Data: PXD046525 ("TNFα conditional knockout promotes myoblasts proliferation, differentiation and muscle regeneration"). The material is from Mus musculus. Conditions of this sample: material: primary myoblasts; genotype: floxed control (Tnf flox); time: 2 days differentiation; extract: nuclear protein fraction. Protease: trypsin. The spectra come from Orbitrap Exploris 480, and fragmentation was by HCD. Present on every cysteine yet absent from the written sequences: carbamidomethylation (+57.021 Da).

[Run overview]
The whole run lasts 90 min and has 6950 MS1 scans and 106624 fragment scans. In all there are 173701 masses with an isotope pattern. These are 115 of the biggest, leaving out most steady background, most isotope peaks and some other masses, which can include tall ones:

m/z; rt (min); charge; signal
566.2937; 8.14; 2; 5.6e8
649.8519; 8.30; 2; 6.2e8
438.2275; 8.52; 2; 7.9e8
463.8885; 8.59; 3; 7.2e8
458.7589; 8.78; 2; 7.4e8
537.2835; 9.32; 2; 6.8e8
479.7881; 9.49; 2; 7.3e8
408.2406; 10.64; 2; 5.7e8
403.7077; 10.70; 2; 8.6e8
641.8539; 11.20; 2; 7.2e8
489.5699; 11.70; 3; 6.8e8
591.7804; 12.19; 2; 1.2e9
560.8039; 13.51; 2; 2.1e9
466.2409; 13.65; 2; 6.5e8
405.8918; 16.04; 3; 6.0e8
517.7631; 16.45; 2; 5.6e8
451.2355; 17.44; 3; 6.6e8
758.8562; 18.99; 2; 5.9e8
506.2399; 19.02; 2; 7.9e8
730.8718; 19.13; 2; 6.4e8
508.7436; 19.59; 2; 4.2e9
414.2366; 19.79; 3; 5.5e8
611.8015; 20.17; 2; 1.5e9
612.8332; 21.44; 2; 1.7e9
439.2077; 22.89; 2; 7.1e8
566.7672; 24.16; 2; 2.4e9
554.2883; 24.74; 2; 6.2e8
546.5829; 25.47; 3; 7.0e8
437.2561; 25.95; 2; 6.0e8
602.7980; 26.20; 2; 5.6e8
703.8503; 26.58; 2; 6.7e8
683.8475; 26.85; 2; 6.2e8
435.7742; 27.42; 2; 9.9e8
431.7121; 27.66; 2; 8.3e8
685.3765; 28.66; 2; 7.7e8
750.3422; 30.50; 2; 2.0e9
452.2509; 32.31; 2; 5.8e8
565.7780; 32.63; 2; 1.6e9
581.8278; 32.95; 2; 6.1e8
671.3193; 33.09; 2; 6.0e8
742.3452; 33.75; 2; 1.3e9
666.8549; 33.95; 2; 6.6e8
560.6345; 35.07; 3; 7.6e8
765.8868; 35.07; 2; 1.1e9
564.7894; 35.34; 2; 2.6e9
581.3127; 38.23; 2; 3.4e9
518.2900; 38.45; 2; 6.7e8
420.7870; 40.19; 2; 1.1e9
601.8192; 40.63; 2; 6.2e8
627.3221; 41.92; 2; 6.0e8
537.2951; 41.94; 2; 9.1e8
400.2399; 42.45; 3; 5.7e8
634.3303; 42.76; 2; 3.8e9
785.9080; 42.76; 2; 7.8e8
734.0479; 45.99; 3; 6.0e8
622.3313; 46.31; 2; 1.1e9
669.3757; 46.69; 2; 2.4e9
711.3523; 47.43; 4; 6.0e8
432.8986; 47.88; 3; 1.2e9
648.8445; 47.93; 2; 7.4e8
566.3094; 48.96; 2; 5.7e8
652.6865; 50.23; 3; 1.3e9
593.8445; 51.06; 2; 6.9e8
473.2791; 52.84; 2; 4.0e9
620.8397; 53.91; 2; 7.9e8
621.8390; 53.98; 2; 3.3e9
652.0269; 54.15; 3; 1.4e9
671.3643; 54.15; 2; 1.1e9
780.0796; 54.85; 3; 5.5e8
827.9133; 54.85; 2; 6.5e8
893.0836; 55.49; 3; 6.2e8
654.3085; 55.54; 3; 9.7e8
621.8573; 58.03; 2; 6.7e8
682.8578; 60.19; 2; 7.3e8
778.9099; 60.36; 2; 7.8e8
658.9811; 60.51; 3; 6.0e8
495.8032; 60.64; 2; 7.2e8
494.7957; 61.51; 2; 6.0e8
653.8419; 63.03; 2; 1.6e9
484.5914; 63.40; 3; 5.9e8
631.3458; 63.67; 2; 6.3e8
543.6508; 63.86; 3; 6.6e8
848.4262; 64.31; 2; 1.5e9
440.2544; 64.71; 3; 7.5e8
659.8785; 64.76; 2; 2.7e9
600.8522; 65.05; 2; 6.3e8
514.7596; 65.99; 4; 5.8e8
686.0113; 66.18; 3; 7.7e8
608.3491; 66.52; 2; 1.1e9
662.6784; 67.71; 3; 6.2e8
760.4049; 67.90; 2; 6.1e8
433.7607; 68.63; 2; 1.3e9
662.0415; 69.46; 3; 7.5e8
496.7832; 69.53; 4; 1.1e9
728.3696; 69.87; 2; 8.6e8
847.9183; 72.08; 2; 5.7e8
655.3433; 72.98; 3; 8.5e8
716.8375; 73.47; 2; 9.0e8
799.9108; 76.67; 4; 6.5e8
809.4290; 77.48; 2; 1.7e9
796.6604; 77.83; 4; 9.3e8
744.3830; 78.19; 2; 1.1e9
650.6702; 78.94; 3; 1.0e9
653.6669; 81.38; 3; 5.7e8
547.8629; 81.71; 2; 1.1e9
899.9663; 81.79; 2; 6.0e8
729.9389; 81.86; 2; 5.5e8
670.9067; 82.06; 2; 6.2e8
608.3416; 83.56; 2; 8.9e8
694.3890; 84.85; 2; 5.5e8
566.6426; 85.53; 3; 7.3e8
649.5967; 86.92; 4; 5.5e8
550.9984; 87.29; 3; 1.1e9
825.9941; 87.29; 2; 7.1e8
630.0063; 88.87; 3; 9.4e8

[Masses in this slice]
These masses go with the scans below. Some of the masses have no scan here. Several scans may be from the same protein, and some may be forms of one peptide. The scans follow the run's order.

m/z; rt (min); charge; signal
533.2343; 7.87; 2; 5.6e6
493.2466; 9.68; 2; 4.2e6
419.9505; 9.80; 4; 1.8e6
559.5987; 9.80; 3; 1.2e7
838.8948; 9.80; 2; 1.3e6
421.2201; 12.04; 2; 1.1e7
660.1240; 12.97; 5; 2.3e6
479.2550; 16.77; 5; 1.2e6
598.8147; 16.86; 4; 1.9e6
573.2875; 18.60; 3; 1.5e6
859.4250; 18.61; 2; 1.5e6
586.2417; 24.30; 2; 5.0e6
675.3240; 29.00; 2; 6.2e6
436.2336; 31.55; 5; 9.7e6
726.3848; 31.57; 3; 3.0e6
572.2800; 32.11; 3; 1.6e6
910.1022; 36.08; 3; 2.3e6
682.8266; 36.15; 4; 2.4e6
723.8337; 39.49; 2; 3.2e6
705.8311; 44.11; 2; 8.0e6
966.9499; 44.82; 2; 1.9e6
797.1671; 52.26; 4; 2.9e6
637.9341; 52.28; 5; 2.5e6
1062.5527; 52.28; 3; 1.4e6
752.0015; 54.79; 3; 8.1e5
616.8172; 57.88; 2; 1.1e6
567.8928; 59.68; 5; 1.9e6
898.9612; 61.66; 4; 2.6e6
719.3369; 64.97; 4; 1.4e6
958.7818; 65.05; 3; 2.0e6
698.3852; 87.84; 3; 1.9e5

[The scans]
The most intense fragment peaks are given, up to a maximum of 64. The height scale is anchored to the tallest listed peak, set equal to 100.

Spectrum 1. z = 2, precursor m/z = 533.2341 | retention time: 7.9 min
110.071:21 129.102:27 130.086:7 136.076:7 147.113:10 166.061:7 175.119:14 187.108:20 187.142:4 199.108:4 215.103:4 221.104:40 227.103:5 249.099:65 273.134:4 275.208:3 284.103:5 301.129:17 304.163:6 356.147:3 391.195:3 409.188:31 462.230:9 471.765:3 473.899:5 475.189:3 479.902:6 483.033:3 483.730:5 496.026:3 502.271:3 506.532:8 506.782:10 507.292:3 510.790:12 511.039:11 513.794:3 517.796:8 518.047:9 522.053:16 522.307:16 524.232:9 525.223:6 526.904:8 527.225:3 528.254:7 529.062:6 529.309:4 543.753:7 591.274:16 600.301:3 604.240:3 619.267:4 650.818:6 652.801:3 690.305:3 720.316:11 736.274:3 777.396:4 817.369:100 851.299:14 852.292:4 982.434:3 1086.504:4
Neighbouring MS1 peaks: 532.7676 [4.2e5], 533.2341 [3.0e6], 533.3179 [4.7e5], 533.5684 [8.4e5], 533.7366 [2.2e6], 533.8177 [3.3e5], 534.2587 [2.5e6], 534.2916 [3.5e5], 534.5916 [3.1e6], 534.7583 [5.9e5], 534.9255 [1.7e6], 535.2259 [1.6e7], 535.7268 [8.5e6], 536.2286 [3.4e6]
Top candidate: (-17.03)-QHPEEASER, probability 99%
Source protein: Tight junction protein 1 (Tjp1, P39447)
Fragment annotation: y7 817.369; b2 249.099; a2 221.104; y7^2 409.188; immonium H 110.071; y5 591.274; y1 175.119; y6 720.316; y4 462.230; precursor-H2O^2 524.232; y2 304.163; int(PE) 227.103; int(PE-CO) 199.108; y3 391.195; b4 475.189; b5 604.240; int(PEE) 356.147

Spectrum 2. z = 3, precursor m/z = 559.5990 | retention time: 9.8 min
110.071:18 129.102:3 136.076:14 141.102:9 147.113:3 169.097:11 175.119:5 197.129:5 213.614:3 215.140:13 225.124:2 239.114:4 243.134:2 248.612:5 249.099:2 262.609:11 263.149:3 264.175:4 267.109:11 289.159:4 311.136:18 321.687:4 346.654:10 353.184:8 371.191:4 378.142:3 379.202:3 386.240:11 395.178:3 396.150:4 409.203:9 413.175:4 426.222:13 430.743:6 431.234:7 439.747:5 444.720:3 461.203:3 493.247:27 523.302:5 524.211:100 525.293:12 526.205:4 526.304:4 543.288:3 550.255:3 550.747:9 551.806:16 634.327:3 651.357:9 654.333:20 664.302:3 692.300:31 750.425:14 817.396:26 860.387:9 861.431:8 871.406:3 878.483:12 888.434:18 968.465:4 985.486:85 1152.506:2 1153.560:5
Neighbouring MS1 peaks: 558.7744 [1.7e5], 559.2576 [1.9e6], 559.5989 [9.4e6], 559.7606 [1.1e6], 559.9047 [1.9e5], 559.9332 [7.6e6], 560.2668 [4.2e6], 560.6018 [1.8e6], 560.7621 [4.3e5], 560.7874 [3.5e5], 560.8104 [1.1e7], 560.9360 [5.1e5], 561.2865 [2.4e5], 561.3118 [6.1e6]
Top candidate: HEEQPAPAYEVHNR, probability 99%
Source protein: Tight junction protein 1 (Tjp1, P39447)
Fragment annotation: b4 524.211; y8 985.486; b6 692.300; y8^2 493.247; y6 817.396; y5 654.333; immonium H 110.071; y7 888.434; b5^2 311.136; immonium Y 136.076; y3 426.222; y4 525.293; int(PA) 169.097; b2 267.109; b4^2 262.609; b6^2 346.654; b8 860.387; int(PA-CO) 141.102; y6^2 409.203; y1 175.119; y8-NH3 968.465; y2 289.159; b3 396.150; a2 239.114; y3^2 213.614; int(PAYE) 461.203; y4^2 263.149; a6 664.302; y7-NH3 871.406; b3-H2O 378.142; b7^2 395.178; y7^2 444.720; b2-H2O 249.099; b10 1152.506

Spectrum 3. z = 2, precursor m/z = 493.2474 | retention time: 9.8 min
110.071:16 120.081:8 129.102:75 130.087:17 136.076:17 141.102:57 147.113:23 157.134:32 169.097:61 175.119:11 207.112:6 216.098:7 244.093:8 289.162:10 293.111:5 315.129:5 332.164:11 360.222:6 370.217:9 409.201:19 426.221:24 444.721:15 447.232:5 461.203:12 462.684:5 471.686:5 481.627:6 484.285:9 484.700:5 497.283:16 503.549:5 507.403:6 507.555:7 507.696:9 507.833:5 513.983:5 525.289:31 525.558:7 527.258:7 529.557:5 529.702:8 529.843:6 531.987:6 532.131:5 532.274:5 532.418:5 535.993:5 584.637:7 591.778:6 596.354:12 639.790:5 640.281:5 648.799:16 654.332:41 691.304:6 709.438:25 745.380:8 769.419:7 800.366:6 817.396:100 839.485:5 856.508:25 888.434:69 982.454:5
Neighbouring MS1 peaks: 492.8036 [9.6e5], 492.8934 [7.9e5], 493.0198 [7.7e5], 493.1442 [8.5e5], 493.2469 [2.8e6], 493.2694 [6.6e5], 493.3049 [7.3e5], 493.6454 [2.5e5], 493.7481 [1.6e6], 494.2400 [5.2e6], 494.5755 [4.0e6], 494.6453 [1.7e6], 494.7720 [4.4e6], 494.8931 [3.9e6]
Compared with scan 2, the neutral mass is about 691.29 Da lighter. Shared peaks include that scan's y2, y3, y4, y5, y6, y6^2, y7 and y7^2. Moved by the same mass: that scan's b8 to 169.097 (b2 here), b10 to 461.203 (b4 here).
Top candidate: PAYEVHNR, probability 99%
Source protein: Tight junction protein 1 (Tjp1, P39447)
Fragment annotation: y6 817.396; y7 888.434; b2 169.097; a2 141.102; y5 654.332; y4 525.289; y3 426.221; y6^2 409.201; immonium Y 136.076; immonium H 110.071; y7^2 444.721; b4 461.203; y1 175.119; b3 332.164; y2 289.162; y6-NH3 800.366; int(YE) 293.111

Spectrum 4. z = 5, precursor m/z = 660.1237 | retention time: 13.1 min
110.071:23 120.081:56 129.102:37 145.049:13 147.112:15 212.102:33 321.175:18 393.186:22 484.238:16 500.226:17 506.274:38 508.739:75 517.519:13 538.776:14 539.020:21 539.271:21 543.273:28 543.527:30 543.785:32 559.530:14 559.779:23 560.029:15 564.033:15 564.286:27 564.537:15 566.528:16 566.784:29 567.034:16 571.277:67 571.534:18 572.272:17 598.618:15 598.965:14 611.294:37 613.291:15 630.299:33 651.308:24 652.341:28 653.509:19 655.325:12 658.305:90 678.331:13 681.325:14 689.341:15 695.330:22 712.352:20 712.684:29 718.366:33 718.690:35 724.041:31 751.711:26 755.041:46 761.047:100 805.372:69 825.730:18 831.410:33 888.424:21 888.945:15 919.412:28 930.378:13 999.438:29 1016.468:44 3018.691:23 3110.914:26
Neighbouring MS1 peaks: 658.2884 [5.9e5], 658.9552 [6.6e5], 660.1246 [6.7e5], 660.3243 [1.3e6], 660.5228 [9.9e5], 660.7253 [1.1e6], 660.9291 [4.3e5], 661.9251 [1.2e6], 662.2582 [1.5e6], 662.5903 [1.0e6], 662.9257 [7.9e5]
Top candidate: PSAHLPAGHHSEPAKPVHSQSQPNFSSYSSK, probability 90%
Source protein: Tight junction protein 1 (Tjp1, P39447)
Fragment annotation: b22^3 761.047; y6 658.305; y9^2 508.739; y7 805.372; y5 571.277; immonium F 120.081; y9 1016.468; b5 506.274; y1-H2O 129.102; b12^2 611.294; int(PN) 212.102; b24^3 831.410; b21^3 718.366; y9-NH3 999.438; y8 919.412; immonium H 110.071; b14^2 695.330; b4 393.186; y3 321.175; y9-NH3^2 500.226; y4 484.238; y1 147.112; b20^3 689.341

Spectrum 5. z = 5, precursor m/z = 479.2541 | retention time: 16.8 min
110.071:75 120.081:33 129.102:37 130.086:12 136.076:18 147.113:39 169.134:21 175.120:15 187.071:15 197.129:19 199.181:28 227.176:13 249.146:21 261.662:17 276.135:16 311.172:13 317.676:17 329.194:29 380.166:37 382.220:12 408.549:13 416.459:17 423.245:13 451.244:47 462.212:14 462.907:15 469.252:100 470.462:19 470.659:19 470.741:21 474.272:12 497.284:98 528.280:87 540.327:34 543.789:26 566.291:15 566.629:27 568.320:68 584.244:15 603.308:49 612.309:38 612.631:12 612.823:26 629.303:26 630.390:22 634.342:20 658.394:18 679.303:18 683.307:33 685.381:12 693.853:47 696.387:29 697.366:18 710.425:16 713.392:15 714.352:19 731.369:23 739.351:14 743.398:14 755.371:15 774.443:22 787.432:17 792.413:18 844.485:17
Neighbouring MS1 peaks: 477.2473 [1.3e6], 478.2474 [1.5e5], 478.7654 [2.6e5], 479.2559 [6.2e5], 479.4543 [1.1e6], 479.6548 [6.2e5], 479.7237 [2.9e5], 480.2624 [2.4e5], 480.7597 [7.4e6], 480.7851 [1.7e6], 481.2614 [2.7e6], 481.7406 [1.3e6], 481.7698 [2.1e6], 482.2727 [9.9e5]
Top candidate: RPAGSVQNPVYHNQPLHPAPGR, probability 99%
Source protein: Epidermal growth factor receptor (Egfr, Q01279)
Fragment annotation: b5 469.252; y5 497.284; y14^3 528.280; immonium H 110.071; b6 568.320; y12^2 693.853; b5-H2O 451.244; int(HNQ) 380.166; a6 540.327; y3 329.194; b7 696.387; y15^3 isotope 566.629; y10^2 543.789; int(PV-CO) 169.134; y5^2 249.146; y6 634.342; int(PV) 197.129; immonium Y 136.076; b8-H2O 792.413; y6^2 317.676; y8 844.485; y1 175.120; y15^3 566.291; y12^3 462.907; int(PVYHNQ) 739.351; y13^2 743.398; int(NPV) 311.172; y11^3 408.549; b4 382.220

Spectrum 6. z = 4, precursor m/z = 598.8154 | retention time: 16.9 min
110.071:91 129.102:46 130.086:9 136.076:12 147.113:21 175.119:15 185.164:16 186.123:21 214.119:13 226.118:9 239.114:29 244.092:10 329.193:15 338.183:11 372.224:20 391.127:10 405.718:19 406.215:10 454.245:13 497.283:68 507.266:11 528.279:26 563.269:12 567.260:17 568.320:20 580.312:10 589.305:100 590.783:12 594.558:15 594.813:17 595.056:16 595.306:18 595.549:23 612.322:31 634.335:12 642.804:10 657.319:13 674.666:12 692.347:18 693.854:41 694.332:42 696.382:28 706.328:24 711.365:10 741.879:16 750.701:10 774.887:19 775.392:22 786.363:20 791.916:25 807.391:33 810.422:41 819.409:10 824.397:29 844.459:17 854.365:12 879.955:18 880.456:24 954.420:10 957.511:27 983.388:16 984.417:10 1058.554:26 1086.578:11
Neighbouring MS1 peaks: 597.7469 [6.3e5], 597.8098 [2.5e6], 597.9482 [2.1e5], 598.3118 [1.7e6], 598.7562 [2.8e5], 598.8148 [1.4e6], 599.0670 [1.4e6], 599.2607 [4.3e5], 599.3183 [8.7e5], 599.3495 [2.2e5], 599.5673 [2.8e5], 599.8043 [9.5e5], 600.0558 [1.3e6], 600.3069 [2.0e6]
The same neutral mass as scan 5, at another charge and at about the same time. Shared peaks include scan 5's b6, b7, y1, y3, y5, y12^2 and y14^3.
Top candidate: RPAGSVQNPVYHNQPLHPAPGR, probability 99%
Source protein: Epidermal growth factor receptor (Egfr, Q01279)
Fragment annotation: immonium H 110.071; y5 497.283; b8 810.422; y12^2 693.854; y11^2 612.322; b7 696.382; y14^3 528.279; y14^2 791.916; b16^2 isotope 880.456; b14^2 isotope 775.392; b6 568.320; b8^2 405.718; b14^2 774.887; b16^2 879.955; precursor-NH3^4 isotope 594.813; y3 329.193; y1 175.119; precursor-NH3^4 594.558; b9^2 454.245; immonium Y 136.076; y10 1086.578; int(PAG) 226.118

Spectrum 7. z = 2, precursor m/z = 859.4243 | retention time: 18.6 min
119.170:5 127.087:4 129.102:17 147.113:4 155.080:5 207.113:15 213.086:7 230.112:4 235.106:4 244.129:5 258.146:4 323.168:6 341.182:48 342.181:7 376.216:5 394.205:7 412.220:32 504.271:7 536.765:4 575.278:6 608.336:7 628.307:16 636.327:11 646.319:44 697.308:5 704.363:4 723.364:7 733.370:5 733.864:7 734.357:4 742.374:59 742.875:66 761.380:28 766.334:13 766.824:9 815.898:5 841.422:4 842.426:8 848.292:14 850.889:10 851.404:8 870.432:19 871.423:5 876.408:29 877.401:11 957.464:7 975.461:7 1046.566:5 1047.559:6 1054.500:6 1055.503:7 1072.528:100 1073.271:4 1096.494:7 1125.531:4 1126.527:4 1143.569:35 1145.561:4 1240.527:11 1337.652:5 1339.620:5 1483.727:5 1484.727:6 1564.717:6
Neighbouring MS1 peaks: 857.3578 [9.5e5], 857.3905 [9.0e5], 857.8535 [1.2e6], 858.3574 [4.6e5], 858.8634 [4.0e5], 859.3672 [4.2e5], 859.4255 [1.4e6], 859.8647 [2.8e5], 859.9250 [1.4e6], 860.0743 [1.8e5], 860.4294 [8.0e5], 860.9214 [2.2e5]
Top candidate: SFPDKAPVN(+0.98)GAEQTQK, probability 99%
Source protein: Tight junction protein 1 (Tjp1, P39447)
Fragment annotation: y10 1072.528; y14^2 isotope 742.875; y14^2 742.374; int(PDK) 341.182; b6 646.319; y11 1143.569; int(PDKA) 412.220; y8 876.408; y7 761.380; y1-H2O 129.102; b6-H2O 628.307; a2 207.113; y12^2 636.327; b8 842.426; b9 957.464; y9 975.461; int(PD) 213.086; y10-NH3 1055.503; y14-NH3^2 733.864; y4 504.271; int(PDKAPV) 608.336; y10-H2O 1054.500; b5 575.278; y14 isotope 1484.727; int(DK) 244.129; y14 1483.727; y14-H2O^2 733.370; y3 376.216; y15^2 815.898; y1 147.113; y10^2 536.765; int(QT) 230.112; b2 235.106; y2-NH3 258.146; y11-NH3 1126.527; y6 704.363; y11-H2O 1125.531

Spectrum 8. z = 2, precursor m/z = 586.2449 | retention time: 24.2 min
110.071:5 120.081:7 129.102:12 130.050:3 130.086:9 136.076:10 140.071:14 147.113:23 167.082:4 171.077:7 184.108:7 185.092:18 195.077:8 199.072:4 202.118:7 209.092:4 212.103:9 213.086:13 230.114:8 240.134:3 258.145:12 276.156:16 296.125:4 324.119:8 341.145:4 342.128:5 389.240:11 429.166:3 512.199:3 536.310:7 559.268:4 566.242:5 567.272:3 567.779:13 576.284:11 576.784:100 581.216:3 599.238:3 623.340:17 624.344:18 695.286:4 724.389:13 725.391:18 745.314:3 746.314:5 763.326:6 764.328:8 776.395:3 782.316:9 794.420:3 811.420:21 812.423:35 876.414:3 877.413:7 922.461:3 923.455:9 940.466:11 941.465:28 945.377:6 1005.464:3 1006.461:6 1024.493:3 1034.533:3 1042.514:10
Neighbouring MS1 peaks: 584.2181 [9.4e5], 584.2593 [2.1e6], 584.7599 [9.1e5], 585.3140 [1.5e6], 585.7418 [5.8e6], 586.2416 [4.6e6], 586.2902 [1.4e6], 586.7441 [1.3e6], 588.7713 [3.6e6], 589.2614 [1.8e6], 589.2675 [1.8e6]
Top candidate: EPYSEEMMR, probability 90%
Source protein: Tight junction protein 1 (Tjp1, P39447)
Fragment annotation: immonium Y 136.076; y6 782.316; y7 945.377; y4 566.242; y5 695.286; b2-H2O 209.092
Probable second peptide in the scan: QTESTSFLEK/2 at m/z 585.29, with y1 147.113; b2 230.114; y2 276.156; y3 389.240; y4 536.310; y5 623.340; y6 724.389; y7 811.420; y8 940.466

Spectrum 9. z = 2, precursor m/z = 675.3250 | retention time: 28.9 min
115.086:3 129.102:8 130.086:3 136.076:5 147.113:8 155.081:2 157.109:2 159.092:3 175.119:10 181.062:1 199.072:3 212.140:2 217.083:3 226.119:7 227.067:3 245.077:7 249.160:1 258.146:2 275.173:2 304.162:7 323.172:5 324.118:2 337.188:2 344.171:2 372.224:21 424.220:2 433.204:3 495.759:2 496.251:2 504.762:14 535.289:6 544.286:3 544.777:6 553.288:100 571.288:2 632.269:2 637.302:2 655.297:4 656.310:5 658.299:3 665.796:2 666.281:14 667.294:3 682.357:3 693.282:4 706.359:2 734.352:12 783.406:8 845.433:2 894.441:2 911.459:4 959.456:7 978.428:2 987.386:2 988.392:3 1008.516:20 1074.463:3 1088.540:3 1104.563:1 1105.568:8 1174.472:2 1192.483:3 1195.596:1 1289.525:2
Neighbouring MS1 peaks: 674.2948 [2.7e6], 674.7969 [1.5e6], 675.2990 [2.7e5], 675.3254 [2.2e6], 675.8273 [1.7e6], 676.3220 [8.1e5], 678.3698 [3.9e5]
Top candidate: EDPPQTFYPQK, probability 99%
Source protein: Tight junction protein 1 (Tjp1, P39447)
Fragment annotation: y9^2 553.288; y3 372.224; y8 1008.516; y8^2 504.762; int(PPQTFY) 734.352; y9 1105.568; y6 783.406; y1-H2O 129.102; y1 147.113; int(PQ) 226.119; b2 245.077; y4 535.289; y9-NH3^2 544.777; immonium Y 136.076; int(PPQ) 323.172; y7 911.459; y9-H2O^2 544.286; b2-H2O 227.067; y5 682.357; a2 217.083; y9-NH3 1088.540; y1-NH3 130.086; int(PPQTF) 571.288; y7-NH3 894.441; int(PPQT) 424.220; y8-NH3^2 496.251; int(PQTFY) 637.302; y8-H2O^2 495.759; b8 978.428; b3-H2O 324.118; y2 275.173; y2-NH3 258.146

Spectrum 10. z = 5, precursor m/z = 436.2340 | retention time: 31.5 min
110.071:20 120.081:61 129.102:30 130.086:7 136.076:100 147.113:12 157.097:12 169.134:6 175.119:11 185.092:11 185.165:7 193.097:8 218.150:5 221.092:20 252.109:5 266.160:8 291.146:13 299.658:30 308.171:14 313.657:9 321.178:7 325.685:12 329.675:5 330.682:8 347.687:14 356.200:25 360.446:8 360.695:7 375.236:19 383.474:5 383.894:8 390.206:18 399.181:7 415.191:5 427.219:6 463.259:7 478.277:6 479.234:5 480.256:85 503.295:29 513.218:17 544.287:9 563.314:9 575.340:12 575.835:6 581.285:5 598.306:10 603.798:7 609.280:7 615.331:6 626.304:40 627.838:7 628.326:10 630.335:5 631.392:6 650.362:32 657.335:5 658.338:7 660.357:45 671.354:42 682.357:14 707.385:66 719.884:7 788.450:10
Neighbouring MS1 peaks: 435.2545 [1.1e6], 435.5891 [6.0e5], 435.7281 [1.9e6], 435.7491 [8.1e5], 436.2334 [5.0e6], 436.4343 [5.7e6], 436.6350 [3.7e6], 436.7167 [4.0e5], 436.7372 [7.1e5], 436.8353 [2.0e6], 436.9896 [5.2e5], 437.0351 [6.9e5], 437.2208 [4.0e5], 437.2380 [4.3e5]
Top candidate: FNHNLLPSETVHKPELSSK, probability 99%
Source protein: Tight junction protein 1 (Tjp1, P39447)
Fragment annotation: y13^3 480.256; immonium F 120.081; y6 660.357; y12^2 671.354; b5 626.304; y1-H2O 129.102; immonium H 110.071; b4 513.218; y1 147.113; a5 598.306; y7 788.450; b5^2 313.657; y6^2 330.682; y3 321.178; y11^2 627.838; y1-NH3 130.086; y8^2 463.259; b3 399.181; y13^2 719.884; b5-NH3 609.280; int(HNLL) 478.277; int(LPSE) 427.219; int(NHNL) 479.234
Probable second peptide in the scan: YGFQSLR/2 at m/z 435.73, with y1 175.119; b2 221.092; y3 375.236; y4 503.295; y5 650.362; y6 707.385

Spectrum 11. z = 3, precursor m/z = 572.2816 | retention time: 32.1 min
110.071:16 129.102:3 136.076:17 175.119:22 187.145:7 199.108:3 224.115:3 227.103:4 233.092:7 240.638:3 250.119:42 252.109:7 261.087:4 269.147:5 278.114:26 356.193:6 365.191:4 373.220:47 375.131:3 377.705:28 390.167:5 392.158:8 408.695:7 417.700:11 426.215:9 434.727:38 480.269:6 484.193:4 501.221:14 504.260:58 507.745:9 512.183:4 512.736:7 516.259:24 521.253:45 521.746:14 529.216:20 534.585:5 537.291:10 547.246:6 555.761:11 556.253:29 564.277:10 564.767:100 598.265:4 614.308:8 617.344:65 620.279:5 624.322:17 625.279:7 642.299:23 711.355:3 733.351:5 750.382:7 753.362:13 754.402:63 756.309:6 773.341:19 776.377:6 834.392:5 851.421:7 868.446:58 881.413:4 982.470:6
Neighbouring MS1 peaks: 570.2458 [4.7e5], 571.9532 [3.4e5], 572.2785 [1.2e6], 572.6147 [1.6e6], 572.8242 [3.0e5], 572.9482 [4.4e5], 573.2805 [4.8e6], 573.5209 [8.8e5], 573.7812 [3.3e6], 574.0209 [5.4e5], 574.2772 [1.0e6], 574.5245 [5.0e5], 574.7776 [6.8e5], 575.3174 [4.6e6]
Top candidate: LPEYMVTQESGPAHR, probability 90%
Source protein: RISC-loading complex subunit TARBP2 (Tarbp2, P97473)
Fragment annotation: y1 175.119; immonium Y 136.076; y6 624.322; immonium H 110.071; y7 753.362; y5 537.291; y9 982.470; y4 480.269; b7 834.392; y5^2 269.147; b6 733.351; y14^3 534.585; y8 881.413; y4^2 240.638

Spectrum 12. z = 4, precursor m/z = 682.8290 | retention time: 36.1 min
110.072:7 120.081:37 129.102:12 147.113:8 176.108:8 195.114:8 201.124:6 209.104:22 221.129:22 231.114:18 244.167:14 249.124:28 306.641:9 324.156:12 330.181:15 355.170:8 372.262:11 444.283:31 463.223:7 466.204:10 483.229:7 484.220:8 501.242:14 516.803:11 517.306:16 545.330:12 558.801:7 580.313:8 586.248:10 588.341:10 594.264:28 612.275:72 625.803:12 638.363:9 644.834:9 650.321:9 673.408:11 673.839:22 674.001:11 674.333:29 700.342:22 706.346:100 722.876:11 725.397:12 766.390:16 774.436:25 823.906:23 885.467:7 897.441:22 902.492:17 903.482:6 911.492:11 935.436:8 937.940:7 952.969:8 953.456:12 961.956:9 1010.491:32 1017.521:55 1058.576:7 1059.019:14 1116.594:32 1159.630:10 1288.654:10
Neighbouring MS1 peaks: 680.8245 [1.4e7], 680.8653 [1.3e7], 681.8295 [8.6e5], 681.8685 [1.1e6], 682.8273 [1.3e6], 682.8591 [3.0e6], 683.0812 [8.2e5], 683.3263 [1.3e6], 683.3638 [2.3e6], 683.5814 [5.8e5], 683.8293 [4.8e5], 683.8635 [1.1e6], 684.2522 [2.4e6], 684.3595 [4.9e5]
Top candidate: AHSSTQPPEFDSGVETFSVHTDKPK, probability 99%
Source protein: Tight junction protein 1 (Tjp1, P39447)
Fragment annotation: y19^3 706.346; b6 612.275; immonium F 120.081; y18^2 1010.491; b6-H2O 594.264; y15^2 823.906; b2 209.104; y16^2 897.441; y14^2 766.390; y19^2 1059.019; y2 244.167; y6 725.397; y17-NH3^2 953.456; y1-H2O 129.102; int(PPE) 324.156; y13^2 722.876; y8 911.492; y18^3 674.001; y3 372.262; y11 1288.654; b5-H2O 466.204; y10 1159.630; y5 588.341; y11^2 644.834; b6^2 306.641; y17^2 961.956; b9 935.436; y1 147.113; y17-H2O^2 952.969; y10^2 580.313; b5 484.220; b7^2 355.170; int(PP) 195.114; immonium H 110.072; y9 1058.576
Probable second peptide in the scan: FTVDQTQTPSLK/2 at m/z 682.86, with b2 249.124; y4 444.283; b4 463.223; y5 545.330; y7 774.436; y9 1017.521; y10 1116.594

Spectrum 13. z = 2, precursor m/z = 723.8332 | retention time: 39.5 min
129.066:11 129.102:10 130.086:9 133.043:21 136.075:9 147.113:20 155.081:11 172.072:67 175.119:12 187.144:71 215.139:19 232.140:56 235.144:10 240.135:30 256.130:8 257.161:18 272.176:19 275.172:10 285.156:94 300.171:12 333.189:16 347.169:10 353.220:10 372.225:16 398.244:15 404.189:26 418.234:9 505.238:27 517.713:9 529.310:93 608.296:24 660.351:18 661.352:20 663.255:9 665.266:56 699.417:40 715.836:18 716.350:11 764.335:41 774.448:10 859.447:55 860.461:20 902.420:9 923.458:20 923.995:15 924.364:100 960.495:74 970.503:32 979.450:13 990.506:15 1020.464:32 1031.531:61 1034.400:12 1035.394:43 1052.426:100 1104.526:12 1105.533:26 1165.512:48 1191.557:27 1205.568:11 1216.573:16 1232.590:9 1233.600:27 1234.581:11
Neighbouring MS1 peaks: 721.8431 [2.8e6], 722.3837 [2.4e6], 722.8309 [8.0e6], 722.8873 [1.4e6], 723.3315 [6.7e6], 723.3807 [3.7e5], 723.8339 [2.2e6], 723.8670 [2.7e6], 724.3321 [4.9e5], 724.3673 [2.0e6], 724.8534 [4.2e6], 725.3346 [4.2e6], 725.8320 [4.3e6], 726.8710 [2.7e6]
Top candidate: unidentified

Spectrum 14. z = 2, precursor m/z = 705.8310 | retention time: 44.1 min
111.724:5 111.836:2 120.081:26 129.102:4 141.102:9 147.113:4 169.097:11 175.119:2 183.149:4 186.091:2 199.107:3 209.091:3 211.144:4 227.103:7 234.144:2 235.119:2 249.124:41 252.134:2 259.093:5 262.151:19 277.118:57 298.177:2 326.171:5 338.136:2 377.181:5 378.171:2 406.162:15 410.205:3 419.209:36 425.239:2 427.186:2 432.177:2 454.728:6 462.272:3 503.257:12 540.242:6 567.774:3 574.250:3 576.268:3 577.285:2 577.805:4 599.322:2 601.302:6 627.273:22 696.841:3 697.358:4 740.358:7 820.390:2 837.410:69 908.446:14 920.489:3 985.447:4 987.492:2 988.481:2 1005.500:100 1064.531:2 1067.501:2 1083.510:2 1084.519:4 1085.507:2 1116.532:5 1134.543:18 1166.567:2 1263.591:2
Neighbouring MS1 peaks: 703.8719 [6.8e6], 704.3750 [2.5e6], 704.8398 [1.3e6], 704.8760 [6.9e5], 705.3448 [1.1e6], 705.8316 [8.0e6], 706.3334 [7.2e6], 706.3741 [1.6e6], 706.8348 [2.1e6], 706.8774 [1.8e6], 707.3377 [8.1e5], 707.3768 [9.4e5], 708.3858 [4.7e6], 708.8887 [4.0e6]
Top candidate: FEEPAPLSYDSR, probability 99%
Source protein: Tight junction protein 1 (Tjp1, P39447)
Fragment annotation: y9 1005.500; y7 837.410; b2 277.118; a2 249.124; y7^2 419.209; immonium F 120.081; y5 627.273; y2 262.151; y10 1134.543; b3 406.162; y8 908.446; y9^2 503.257; int(PA) 169.097; int(PA-CO) 141.102; y6 740.358; int(EP) 227.103; y8^2 454.728; y4 540.242; y10-H2O 1116.532; y3 377.181; int(EE) 259.093; int(PL-CO) 183.149; int(PL) 211.144; int(PLSYD) 576.268; b5 574.250; y10^2 567.774; int(EP-CO) 199.107; int(EP-H2O) 209.091; y7-H2O^2 410.205; int(PLS) 298.177; y1 175.119; int(EEPA) 427.186; y7-NH3 820.390; y9-H2O 987.492; y11 1263.591; y9-NH3 988.481

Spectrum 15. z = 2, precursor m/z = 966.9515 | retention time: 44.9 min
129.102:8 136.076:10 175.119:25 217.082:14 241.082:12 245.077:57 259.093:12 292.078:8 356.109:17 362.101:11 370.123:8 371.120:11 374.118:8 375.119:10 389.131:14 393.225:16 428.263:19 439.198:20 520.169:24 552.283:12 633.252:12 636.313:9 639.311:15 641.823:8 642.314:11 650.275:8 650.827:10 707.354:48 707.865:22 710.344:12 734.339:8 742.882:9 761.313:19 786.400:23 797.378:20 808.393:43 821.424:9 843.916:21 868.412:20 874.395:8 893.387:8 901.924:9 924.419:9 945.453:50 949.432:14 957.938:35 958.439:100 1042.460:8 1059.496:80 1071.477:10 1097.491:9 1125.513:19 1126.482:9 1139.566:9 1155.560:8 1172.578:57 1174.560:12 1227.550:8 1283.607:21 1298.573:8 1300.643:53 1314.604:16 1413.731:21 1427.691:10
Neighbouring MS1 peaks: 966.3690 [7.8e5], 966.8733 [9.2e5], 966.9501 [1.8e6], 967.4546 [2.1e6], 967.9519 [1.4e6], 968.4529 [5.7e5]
Top candidate: MDDSALQLNHTANEFAR, probability 99%
Source protein: Sorting nexin-18 (Snx18, Q91ZR2)
Fragment annotation: precursor-NH3^2 958.439; y9 1059.496; y10 1172.578; y11 1300.643; y8 945.453; y6 707.354; y7 808.393; precursor-H2O^2 957.938; y1 175.119; b5 520.169; y14^2 786.400; y12 1413.731; y11-NH3 1283.607; y15^2 843.916; b7 761.313; b10 1125.513; y3 393.225; int(DDSA) 389.131; b6 633.252; b3 362.101; y11-NH3^2 642.314; y11^2 650.827; y5 636.313; y13^2 742.882; b8 874.395; y9-NH3 1042.460; y11-H2O^2 641.823; y10-NH3 1155.560

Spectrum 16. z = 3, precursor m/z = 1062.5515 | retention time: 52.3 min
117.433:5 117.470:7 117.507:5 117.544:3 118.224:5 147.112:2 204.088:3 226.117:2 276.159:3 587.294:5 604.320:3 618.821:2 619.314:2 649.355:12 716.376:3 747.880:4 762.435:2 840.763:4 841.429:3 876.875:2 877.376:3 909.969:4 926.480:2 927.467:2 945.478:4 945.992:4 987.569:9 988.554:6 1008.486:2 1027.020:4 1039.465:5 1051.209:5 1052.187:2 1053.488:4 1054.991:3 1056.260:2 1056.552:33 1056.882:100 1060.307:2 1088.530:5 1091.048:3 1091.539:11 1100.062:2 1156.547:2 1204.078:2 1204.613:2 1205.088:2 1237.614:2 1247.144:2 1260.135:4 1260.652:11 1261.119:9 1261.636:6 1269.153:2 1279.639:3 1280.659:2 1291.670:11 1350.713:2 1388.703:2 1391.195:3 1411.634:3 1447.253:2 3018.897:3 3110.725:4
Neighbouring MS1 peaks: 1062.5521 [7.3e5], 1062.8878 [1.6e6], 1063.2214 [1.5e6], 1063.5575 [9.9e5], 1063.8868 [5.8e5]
Top candidate: QPALGHPGQRPDKEPNLAYEPQLPYIEK, probability 90%
Source protein: Tight junction protein 1 (Tjp1, P39447)
Fragment annotation: precursor-NH3^3 1056.882; precursor-H2O^3 1056.552; y5 649.355; y22^2 1291.670; b20-NH3^2 1091.539; b23-NH3^2 1260.652; y8 987.569; y10-H2O 1261.636; b6-NH3 587.294; b14-NH3^2 747.880; b19-NH3^2 1027.020; b18-NH3^2 945.478; b23-H2O^2 1260.135; b17-NH3^2 909.969; b6 604.320; y10 1279.639; y2 276.159; b20-H2O^2 1091.048; y24^2 1388.703; y11 1350.713; b2 226.117; b12-NH3^2 619.314; y1 147.112; b12-NH3 1237.614; b23^2 1269.153; y6 762.435; b26-NH3^2 1447.253; b20^2 1100.062; b12-H2O^2 618.821; b22-NH3^2 1204.078

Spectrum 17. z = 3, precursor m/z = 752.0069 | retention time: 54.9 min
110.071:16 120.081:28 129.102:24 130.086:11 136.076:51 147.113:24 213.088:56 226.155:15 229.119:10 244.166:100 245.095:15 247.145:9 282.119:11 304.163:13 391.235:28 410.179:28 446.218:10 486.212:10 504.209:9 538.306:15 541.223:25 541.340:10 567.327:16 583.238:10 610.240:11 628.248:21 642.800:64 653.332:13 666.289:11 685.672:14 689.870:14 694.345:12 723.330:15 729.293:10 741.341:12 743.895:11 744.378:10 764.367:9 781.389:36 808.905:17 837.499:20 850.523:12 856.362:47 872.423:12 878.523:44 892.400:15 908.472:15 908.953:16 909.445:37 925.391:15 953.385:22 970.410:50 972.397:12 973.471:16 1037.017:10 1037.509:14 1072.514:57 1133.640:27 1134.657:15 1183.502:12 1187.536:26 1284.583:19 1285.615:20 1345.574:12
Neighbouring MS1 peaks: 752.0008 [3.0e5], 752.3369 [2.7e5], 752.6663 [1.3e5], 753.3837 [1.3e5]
Top candidate: GSHQMSLDNPDYQQDFFPK, probability 90%
Source protein: Epidermal growth factor receptor (Egfr, Q01279)
Fragment annotation: y2 244.166; y10^2 642.800; y8 1072.514; int(PD) 213.088; immonium Y 136.076; b9 970.410; b8 856.362; y7 909.445; y6 781.389; b4 410.179; immonium F 120.081; y3 391.235; y9 1187.536; b5 541.223; y1-H2O 129.102; y1 147.113; b9-NH3 953.385; b6 628.248; y10 1284.583; immonium H 110.071; b7-H2O 723.330; y4 538.306; y2-H2O 226.155; y5 653.332; b7 741.341; b12 1345.574; b6-H2O 610.240; y1-NH3 130.086; b3 282.119; b11-NH3^2 583.238; int(LD) 229.119; y7-H2O^2 446.218; int(PDYQ) 504.209; y6-NH3 764.367

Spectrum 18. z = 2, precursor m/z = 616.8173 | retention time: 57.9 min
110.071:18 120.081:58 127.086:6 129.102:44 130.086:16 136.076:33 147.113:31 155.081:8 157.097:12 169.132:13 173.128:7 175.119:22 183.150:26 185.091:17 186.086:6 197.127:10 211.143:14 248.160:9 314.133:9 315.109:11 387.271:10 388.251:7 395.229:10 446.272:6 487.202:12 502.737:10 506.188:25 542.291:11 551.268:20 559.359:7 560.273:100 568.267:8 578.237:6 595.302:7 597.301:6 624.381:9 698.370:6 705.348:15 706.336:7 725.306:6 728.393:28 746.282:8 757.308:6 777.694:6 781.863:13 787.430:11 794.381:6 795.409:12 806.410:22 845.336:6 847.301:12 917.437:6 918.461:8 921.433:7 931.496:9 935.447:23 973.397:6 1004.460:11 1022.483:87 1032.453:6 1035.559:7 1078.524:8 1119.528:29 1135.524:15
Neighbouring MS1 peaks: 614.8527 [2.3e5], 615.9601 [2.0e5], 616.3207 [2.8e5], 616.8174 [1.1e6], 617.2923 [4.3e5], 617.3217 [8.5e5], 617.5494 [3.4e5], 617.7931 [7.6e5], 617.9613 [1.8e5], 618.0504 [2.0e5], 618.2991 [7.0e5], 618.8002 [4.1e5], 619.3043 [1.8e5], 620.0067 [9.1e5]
Top candidate: LPSETYFFTK, probability 99%
Source protein: Zinc finger BED domain-containing protein 6 (Zbed6, D2EAC2)
Fragment annotation: y9^2 560.273; y8 1022.483; immonium F 120.081; y1-H2O 129.102; immonium Y 136.076; y1 147.113; y9 1119.528; a2 183.150; y7 935.447; y6 806.410; y9-H2O^2 551.268; int(PS) 185.091; y1-NH3 130.086; y5 705.348; b2 211.143; int(PS-CO) 157.097; y4 542.291; y8-H2O 1004.460; y3 395.229; y8-H2O^2 502.737; y2 248.160; int(PSE) 314.133; y7-H2O 917.437

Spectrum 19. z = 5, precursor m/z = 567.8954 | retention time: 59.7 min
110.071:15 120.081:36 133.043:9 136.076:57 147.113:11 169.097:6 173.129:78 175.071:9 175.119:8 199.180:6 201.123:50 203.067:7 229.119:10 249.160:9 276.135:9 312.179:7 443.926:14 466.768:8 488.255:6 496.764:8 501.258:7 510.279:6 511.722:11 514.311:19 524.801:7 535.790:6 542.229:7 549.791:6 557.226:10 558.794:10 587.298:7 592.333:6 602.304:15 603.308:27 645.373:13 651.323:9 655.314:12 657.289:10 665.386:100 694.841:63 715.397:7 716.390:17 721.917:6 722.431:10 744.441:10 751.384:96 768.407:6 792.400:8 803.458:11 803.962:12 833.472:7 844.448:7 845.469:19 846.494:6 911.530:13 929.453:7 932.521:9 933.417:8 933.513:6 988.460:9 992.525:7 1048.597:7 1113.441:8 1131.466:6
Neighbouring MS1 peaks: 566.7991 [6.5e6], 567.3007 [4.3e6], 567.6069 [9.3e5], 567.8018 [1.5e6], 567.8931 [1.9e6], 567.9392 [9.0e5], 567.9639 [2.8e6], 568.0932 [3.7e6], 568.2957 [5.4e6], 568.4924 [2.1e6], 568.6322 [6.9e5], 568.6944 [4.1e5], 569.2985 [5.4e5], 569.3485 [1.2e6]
Top candidate: VETVHCSACSVYIPALHSSVQLHLK, probability 90%
Source protein: DBIRD complex subunit ZNF326 (Znf326, O88291)
Fragment annotation: y12^2 665.386; immonium Y 136.076; a2 201.123; immonium H 110.071; y12^3 443.926; y8 911.530; y14^2 isotope 803.962; y1 147.113; y14^2 803.458; b10-H2O^2 557.226; b2 229.119; immonium C(cam) 133.043; b10-H2O 1113.441; y9 1048.597; y9^2 524.801; b10 1131.466

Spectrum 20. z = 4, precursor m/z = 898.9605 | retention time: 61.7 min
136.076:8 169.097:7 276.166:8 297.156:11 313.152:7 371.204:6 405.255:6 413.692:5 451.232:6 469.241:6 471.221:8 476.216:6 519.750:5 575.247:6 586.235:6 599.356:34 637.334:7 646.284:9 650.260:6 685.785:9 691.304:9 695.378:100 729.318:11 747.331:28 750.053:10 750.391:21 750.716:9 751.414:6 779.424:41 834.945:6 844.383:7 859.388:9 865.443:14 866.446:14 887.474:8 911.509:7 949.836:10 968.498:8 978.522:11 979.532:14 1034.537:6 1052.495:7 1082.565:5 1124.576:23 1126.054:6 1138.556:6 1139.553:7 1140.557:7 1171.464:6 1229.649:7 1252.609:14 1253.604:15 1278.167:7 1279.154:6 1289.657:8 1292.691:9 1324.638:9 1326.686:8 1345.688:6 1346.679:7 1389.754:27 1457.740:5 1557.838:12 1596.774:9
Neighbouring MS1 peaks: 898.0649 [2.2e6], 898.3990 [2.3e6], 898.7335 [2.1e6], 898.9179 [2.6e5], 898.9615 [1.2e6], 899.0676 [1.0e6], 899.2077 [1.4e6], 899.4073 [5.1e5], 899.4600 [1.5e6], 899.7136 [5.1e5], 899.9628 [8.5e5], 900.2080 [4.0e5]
Top candidate: YDPAQATPPPPPLPSQYSQPAPPLSSSSLHIHSK, probability 90%
Source protein: Tight junction protein 1 (Tjp1, P39447)
Fragment annotation: y13^2 695.378; y15^2 779.424; int(PPPPPL) 599.356; b7 747.331; y13 1389.754; y21^2 1124.576; y21^3 isotope 750.391; y15 1557.838; b7-H2O 729.318; int(PAQ) 297.156; y21^3 750.053; b6 646.284; int(PSQYSQ) 691.304; y12 1292.691; immonium Y 136.076; y25^2 1326.686; y18^2 968.498; y24^2 1278.167; b8 844.383; y23^2 1229.649; int(PSQ) 313.152; int(PA) 169.097; y16-NH3^2 834.945; b13 1345.688; int(PSQY) 476.216; int(PAQAT) 469.241; y3 371.204; b5 575.247; y10 1082.565
Probable second peptide in the scan: LHGADTEDSEDQAANCLDLDFVTR/3 at m/z 898.06, with y2 276.166; y5 637.334; y7 865.443; y8 978.522; y9 1138.556

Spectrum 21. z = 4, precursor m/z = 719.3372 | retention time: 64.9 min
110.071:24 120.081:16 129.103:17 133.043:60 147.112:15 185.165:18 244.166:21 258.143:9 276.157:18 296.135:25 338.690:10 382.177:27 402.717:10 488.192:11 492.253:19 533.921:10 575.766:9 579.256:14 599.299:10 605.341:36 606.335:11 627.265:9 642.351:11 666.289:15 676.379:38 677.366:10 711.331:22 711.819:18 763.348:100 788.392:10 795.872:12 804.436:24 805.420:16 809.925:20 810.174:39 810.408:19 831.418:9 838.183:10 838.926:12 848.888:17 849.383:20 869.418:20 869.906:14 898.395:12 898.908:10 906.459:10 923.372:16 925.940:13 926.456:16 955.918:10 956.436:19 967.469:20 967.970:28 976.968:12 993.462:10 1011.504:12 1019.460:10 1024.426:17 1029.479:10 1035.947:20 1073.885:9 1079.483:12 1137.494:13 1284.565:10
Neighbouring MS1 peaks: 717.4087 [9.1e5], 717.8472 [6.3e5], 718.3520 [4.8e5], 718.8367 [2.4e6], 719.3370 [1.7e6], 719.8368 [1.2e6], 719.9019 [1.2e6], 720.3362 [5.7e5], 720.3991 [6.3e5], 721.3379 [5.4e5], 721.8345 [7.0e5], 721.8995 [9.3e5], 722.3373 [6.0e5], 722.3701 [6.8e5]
Top candidate: ASHPVLAQCDVFQHFLTCPSSTDEK, probability 99%
Source protein: Sorting nexin-18 (Snx18, Q91ZR2)
Fragment annotation: y7 763.348; immonium C(cam) 133.043; b7 676.379; b6 605.341; b17-NH3^2 967.970; y7^2 382.177; b3 296.135; immonium H 110.071; b8 804.436; y12^2 711.331; b17-H2O^2 967.469; y14^2 isotope 849.383; y17^2 1035.947; b15^2 869.418; b5 492.253; y2 276.157; y1-H2O 129.103; y14^2 848.888; y9 1024.426; immonium F 120.081; y8 923.372; y6 666.289; y1 147.112; y5 579.256; y10 1137.494; b16^2 925.940; b14^2 795.872; b10 1079.483; int(PSSTD) 488.192; b8^2 402.717; y16^2 955.918; b7^2 338.690; y11 1284.565; y2-H2O 258.143

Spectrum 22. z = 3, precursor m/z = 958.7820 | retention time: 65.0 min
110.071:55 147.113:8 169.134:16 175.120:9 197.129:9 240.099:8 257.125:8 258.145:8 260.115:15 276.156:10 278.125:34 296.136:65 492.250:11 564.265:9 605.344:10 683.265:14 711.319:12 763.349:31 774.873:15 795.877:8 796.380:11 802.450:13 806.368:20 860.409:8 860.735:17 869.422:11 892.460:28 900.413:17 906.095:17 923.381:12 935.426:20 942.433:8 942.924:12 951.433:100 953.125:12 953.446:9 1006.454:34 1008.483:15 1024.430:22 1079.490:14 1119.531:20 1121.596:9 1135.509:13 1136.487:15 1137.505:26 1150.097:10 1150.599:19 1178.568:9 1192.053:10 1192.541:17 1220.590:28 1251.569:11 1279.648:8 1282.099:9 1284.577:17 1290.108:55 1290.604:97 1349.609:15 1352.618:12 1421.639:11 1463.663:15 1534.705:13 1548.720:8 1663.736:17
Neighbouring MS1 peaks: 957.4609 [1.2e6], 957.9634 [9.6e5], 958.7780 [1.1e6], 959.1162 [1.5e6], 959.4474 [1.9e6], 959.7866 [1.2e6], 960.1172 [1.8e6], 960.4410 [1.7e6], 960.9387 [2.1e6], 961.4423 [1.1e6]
Same neutral mass as scan 21, in a different charge state and at about the same time. Recurring here: that scan's y1, y2, y7, y8, y9, y10, y11 and y12^2.
Top candidate: ASHPVLAQCDVFQHFLTCPSSTDEK, probability 99%
Source protein: Sorting nexin-18 (Snx18, Q91ZR2)
Fragment annotation: y22^2 isotope 1290.604; b3 296.136; immonium H 110.071; y22^2 1290.108; b3-H2O 278.125; y7 763.349; y10 1137.505; y9 1024.430; y11 1284.577; y23^3 906.095; y23-H2O^2 1349.609; b10 1079.490; y19^2 1135.509; y12^2 711.319; y8 923.381; y12 1421.639; b5 492.250; b15^2 869.422; b14^2 isotope 796.380; b21^2 1192.053; y2 276.156; b6 605.344; b11 1178.568; b15-H2O^2 860.409; y2-H2O 258.145; y1 147.113; b14^2 795.877

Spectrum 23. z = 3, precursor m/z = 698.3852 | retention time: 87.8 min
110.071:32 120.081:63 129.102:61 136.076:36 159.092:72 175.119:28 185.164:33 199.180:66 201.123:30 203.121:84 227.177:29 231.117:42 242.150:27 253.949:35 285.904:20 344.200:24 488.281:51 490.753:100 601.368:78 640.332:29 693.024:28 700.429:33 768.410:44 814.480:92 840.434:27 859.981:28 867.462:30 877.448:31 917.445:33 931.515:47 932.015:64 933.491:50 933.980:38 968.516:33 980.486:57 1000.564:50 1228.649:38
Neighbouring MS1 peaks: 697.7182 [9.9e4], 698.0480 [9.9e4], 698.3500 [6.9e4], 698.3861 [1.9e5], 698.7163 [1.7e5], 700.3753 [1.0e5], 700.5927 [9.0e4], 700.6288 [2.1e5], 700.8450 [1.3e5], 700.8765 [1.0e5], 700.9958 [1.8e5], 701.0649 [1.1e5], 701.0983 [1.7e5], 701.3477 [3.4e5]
Top candidate: KCNLHLVDIWNVIEALR, probability 99%
Source protein: Dystrobrevin alpha (Dtna, Q9D2N4)
Fragment annotation: b8^2 490.753; y7 814.480; y5 601.368; immonium W 159.092; b8 980.486; y4 488.281; y8 1000.564; y10 1228.649; y6 700.429; immonium H 110.071; b10^2 640.332; y1 175.119

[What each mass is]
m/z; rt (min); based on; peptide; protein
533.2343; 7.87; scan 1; (-17.03)-QHPEEASER; Tjp1
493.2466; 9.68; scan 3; PAYEVHNR; Tjp1
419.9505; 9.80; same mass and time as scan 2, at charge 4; HEEQPAPAYEVHNR; Tjp1
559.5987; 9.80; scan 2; HEEQPAPAYEVHNR; Tjp1
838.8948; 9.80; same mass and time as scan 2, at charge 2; HEEQPAPAYEVHNR; Tjp1
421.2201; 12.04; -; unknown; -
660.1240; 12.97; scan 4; PSAHLPAGHHSEPAKPVHSQSQPNFSSYSSK; Tjp1
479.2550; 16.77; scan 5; RPAGSVQNPVYHNQPLHPAPGR; Egfr
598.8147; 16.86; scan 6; RPAGSVQNPVYHNQPLHPAPGR; Egfr
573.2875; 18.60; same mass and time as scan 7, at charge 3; SFPDKAPVN(+0.98)GAEQTQK; Tjp1
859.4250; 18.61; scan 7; SFPDKAPVN(+0.98)GAEQTQK; Tjp1
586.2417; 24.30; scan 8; EPYSEEMMR; Tjp1
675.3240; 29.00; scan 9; EDPPQTFYPQK; Tjp1
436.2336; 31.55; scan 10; FNHNLLPSETVHKPELSSK; Tjp1
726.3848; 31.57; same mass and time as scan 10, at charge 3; FNHNLLPSETVHKPELSSK; Tjp1
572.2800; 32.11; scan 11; LPEYMVTQESGPAHR; Tarbp2
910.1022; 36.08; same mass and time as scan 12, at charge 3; AHSSTQPPEFDSGVETFSVHTDKPK; Tjp1
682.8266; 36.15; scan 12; AHSSTQPPEFDSGVETFSVHTDKPK; Tjp1
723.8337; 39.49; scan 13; unknown; -
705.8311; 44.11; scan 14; FEEPAPLSYDSR; Tjp1
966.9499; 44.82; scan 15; MDDSALQLNHTANEFAR; Snx18
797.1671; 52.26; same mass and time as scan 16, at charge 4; QPALGHPGQRPDKEPNLAYEPQLPYIEK; Tjp1
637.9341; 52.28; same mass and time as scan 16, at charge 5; QPALGHPGQRPDKEPNLAYEPQLPYIEK; Tjp1
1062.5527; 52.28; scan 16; QPALGHPGQRPDKEPNLAYEPQLPYIEK; Tjp1
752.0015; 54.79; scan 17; GSHQMSLDNPDYQQDFFPK; Egfr
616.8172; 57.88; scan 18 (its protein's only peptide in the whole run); LPSETYFFTK; Zbed6 (rests on one peptide)
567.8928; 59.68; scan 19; VETVHCSACSVYIPALHSSVQLHLK; Znf326
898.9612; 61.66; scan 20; YDPAQATPPPPPLPSQYSQPAPPLSSSSLHIHSK; Tjp1
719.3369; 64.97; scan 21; ASHPVLAQCDVFQHFLTCPSSTDEK; Snx18
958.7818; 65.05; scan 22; ASHPVLAQCDVFQHFLTCPSSTDEK; Snx18
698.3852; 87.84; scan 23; KCNLHLVDIWNVIEALR; Dtna

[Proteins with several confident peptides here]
- Scans 1, 2, 3, 4, 7, 8, 9, 10, 12, 14, 16 and 20: 12 peptides of Tight junction protein 1 (Tjp1, P39447). These scans cover residues 1006-1014, 1021-1048, 1117-1125, 1131-1142, 1156-1169, 1370-1400, 1417-1450, 1489-1515, 1545-1563 and 1574-1598 of its 1745 residues.
- Scans 5, 6 and 17: 2 peptides of Epidermal growth factor receptor (Egfr, Q01279). These scans cover residues 1100-1121 and 1161-1179 of its 1210 residues.
- Scans 15, 21 and 22: 2 peptides of Sorting nexin-18 (Snx18, Q91ZR2). These scans cover residues 354-378 and 428-444 of its 614 residues.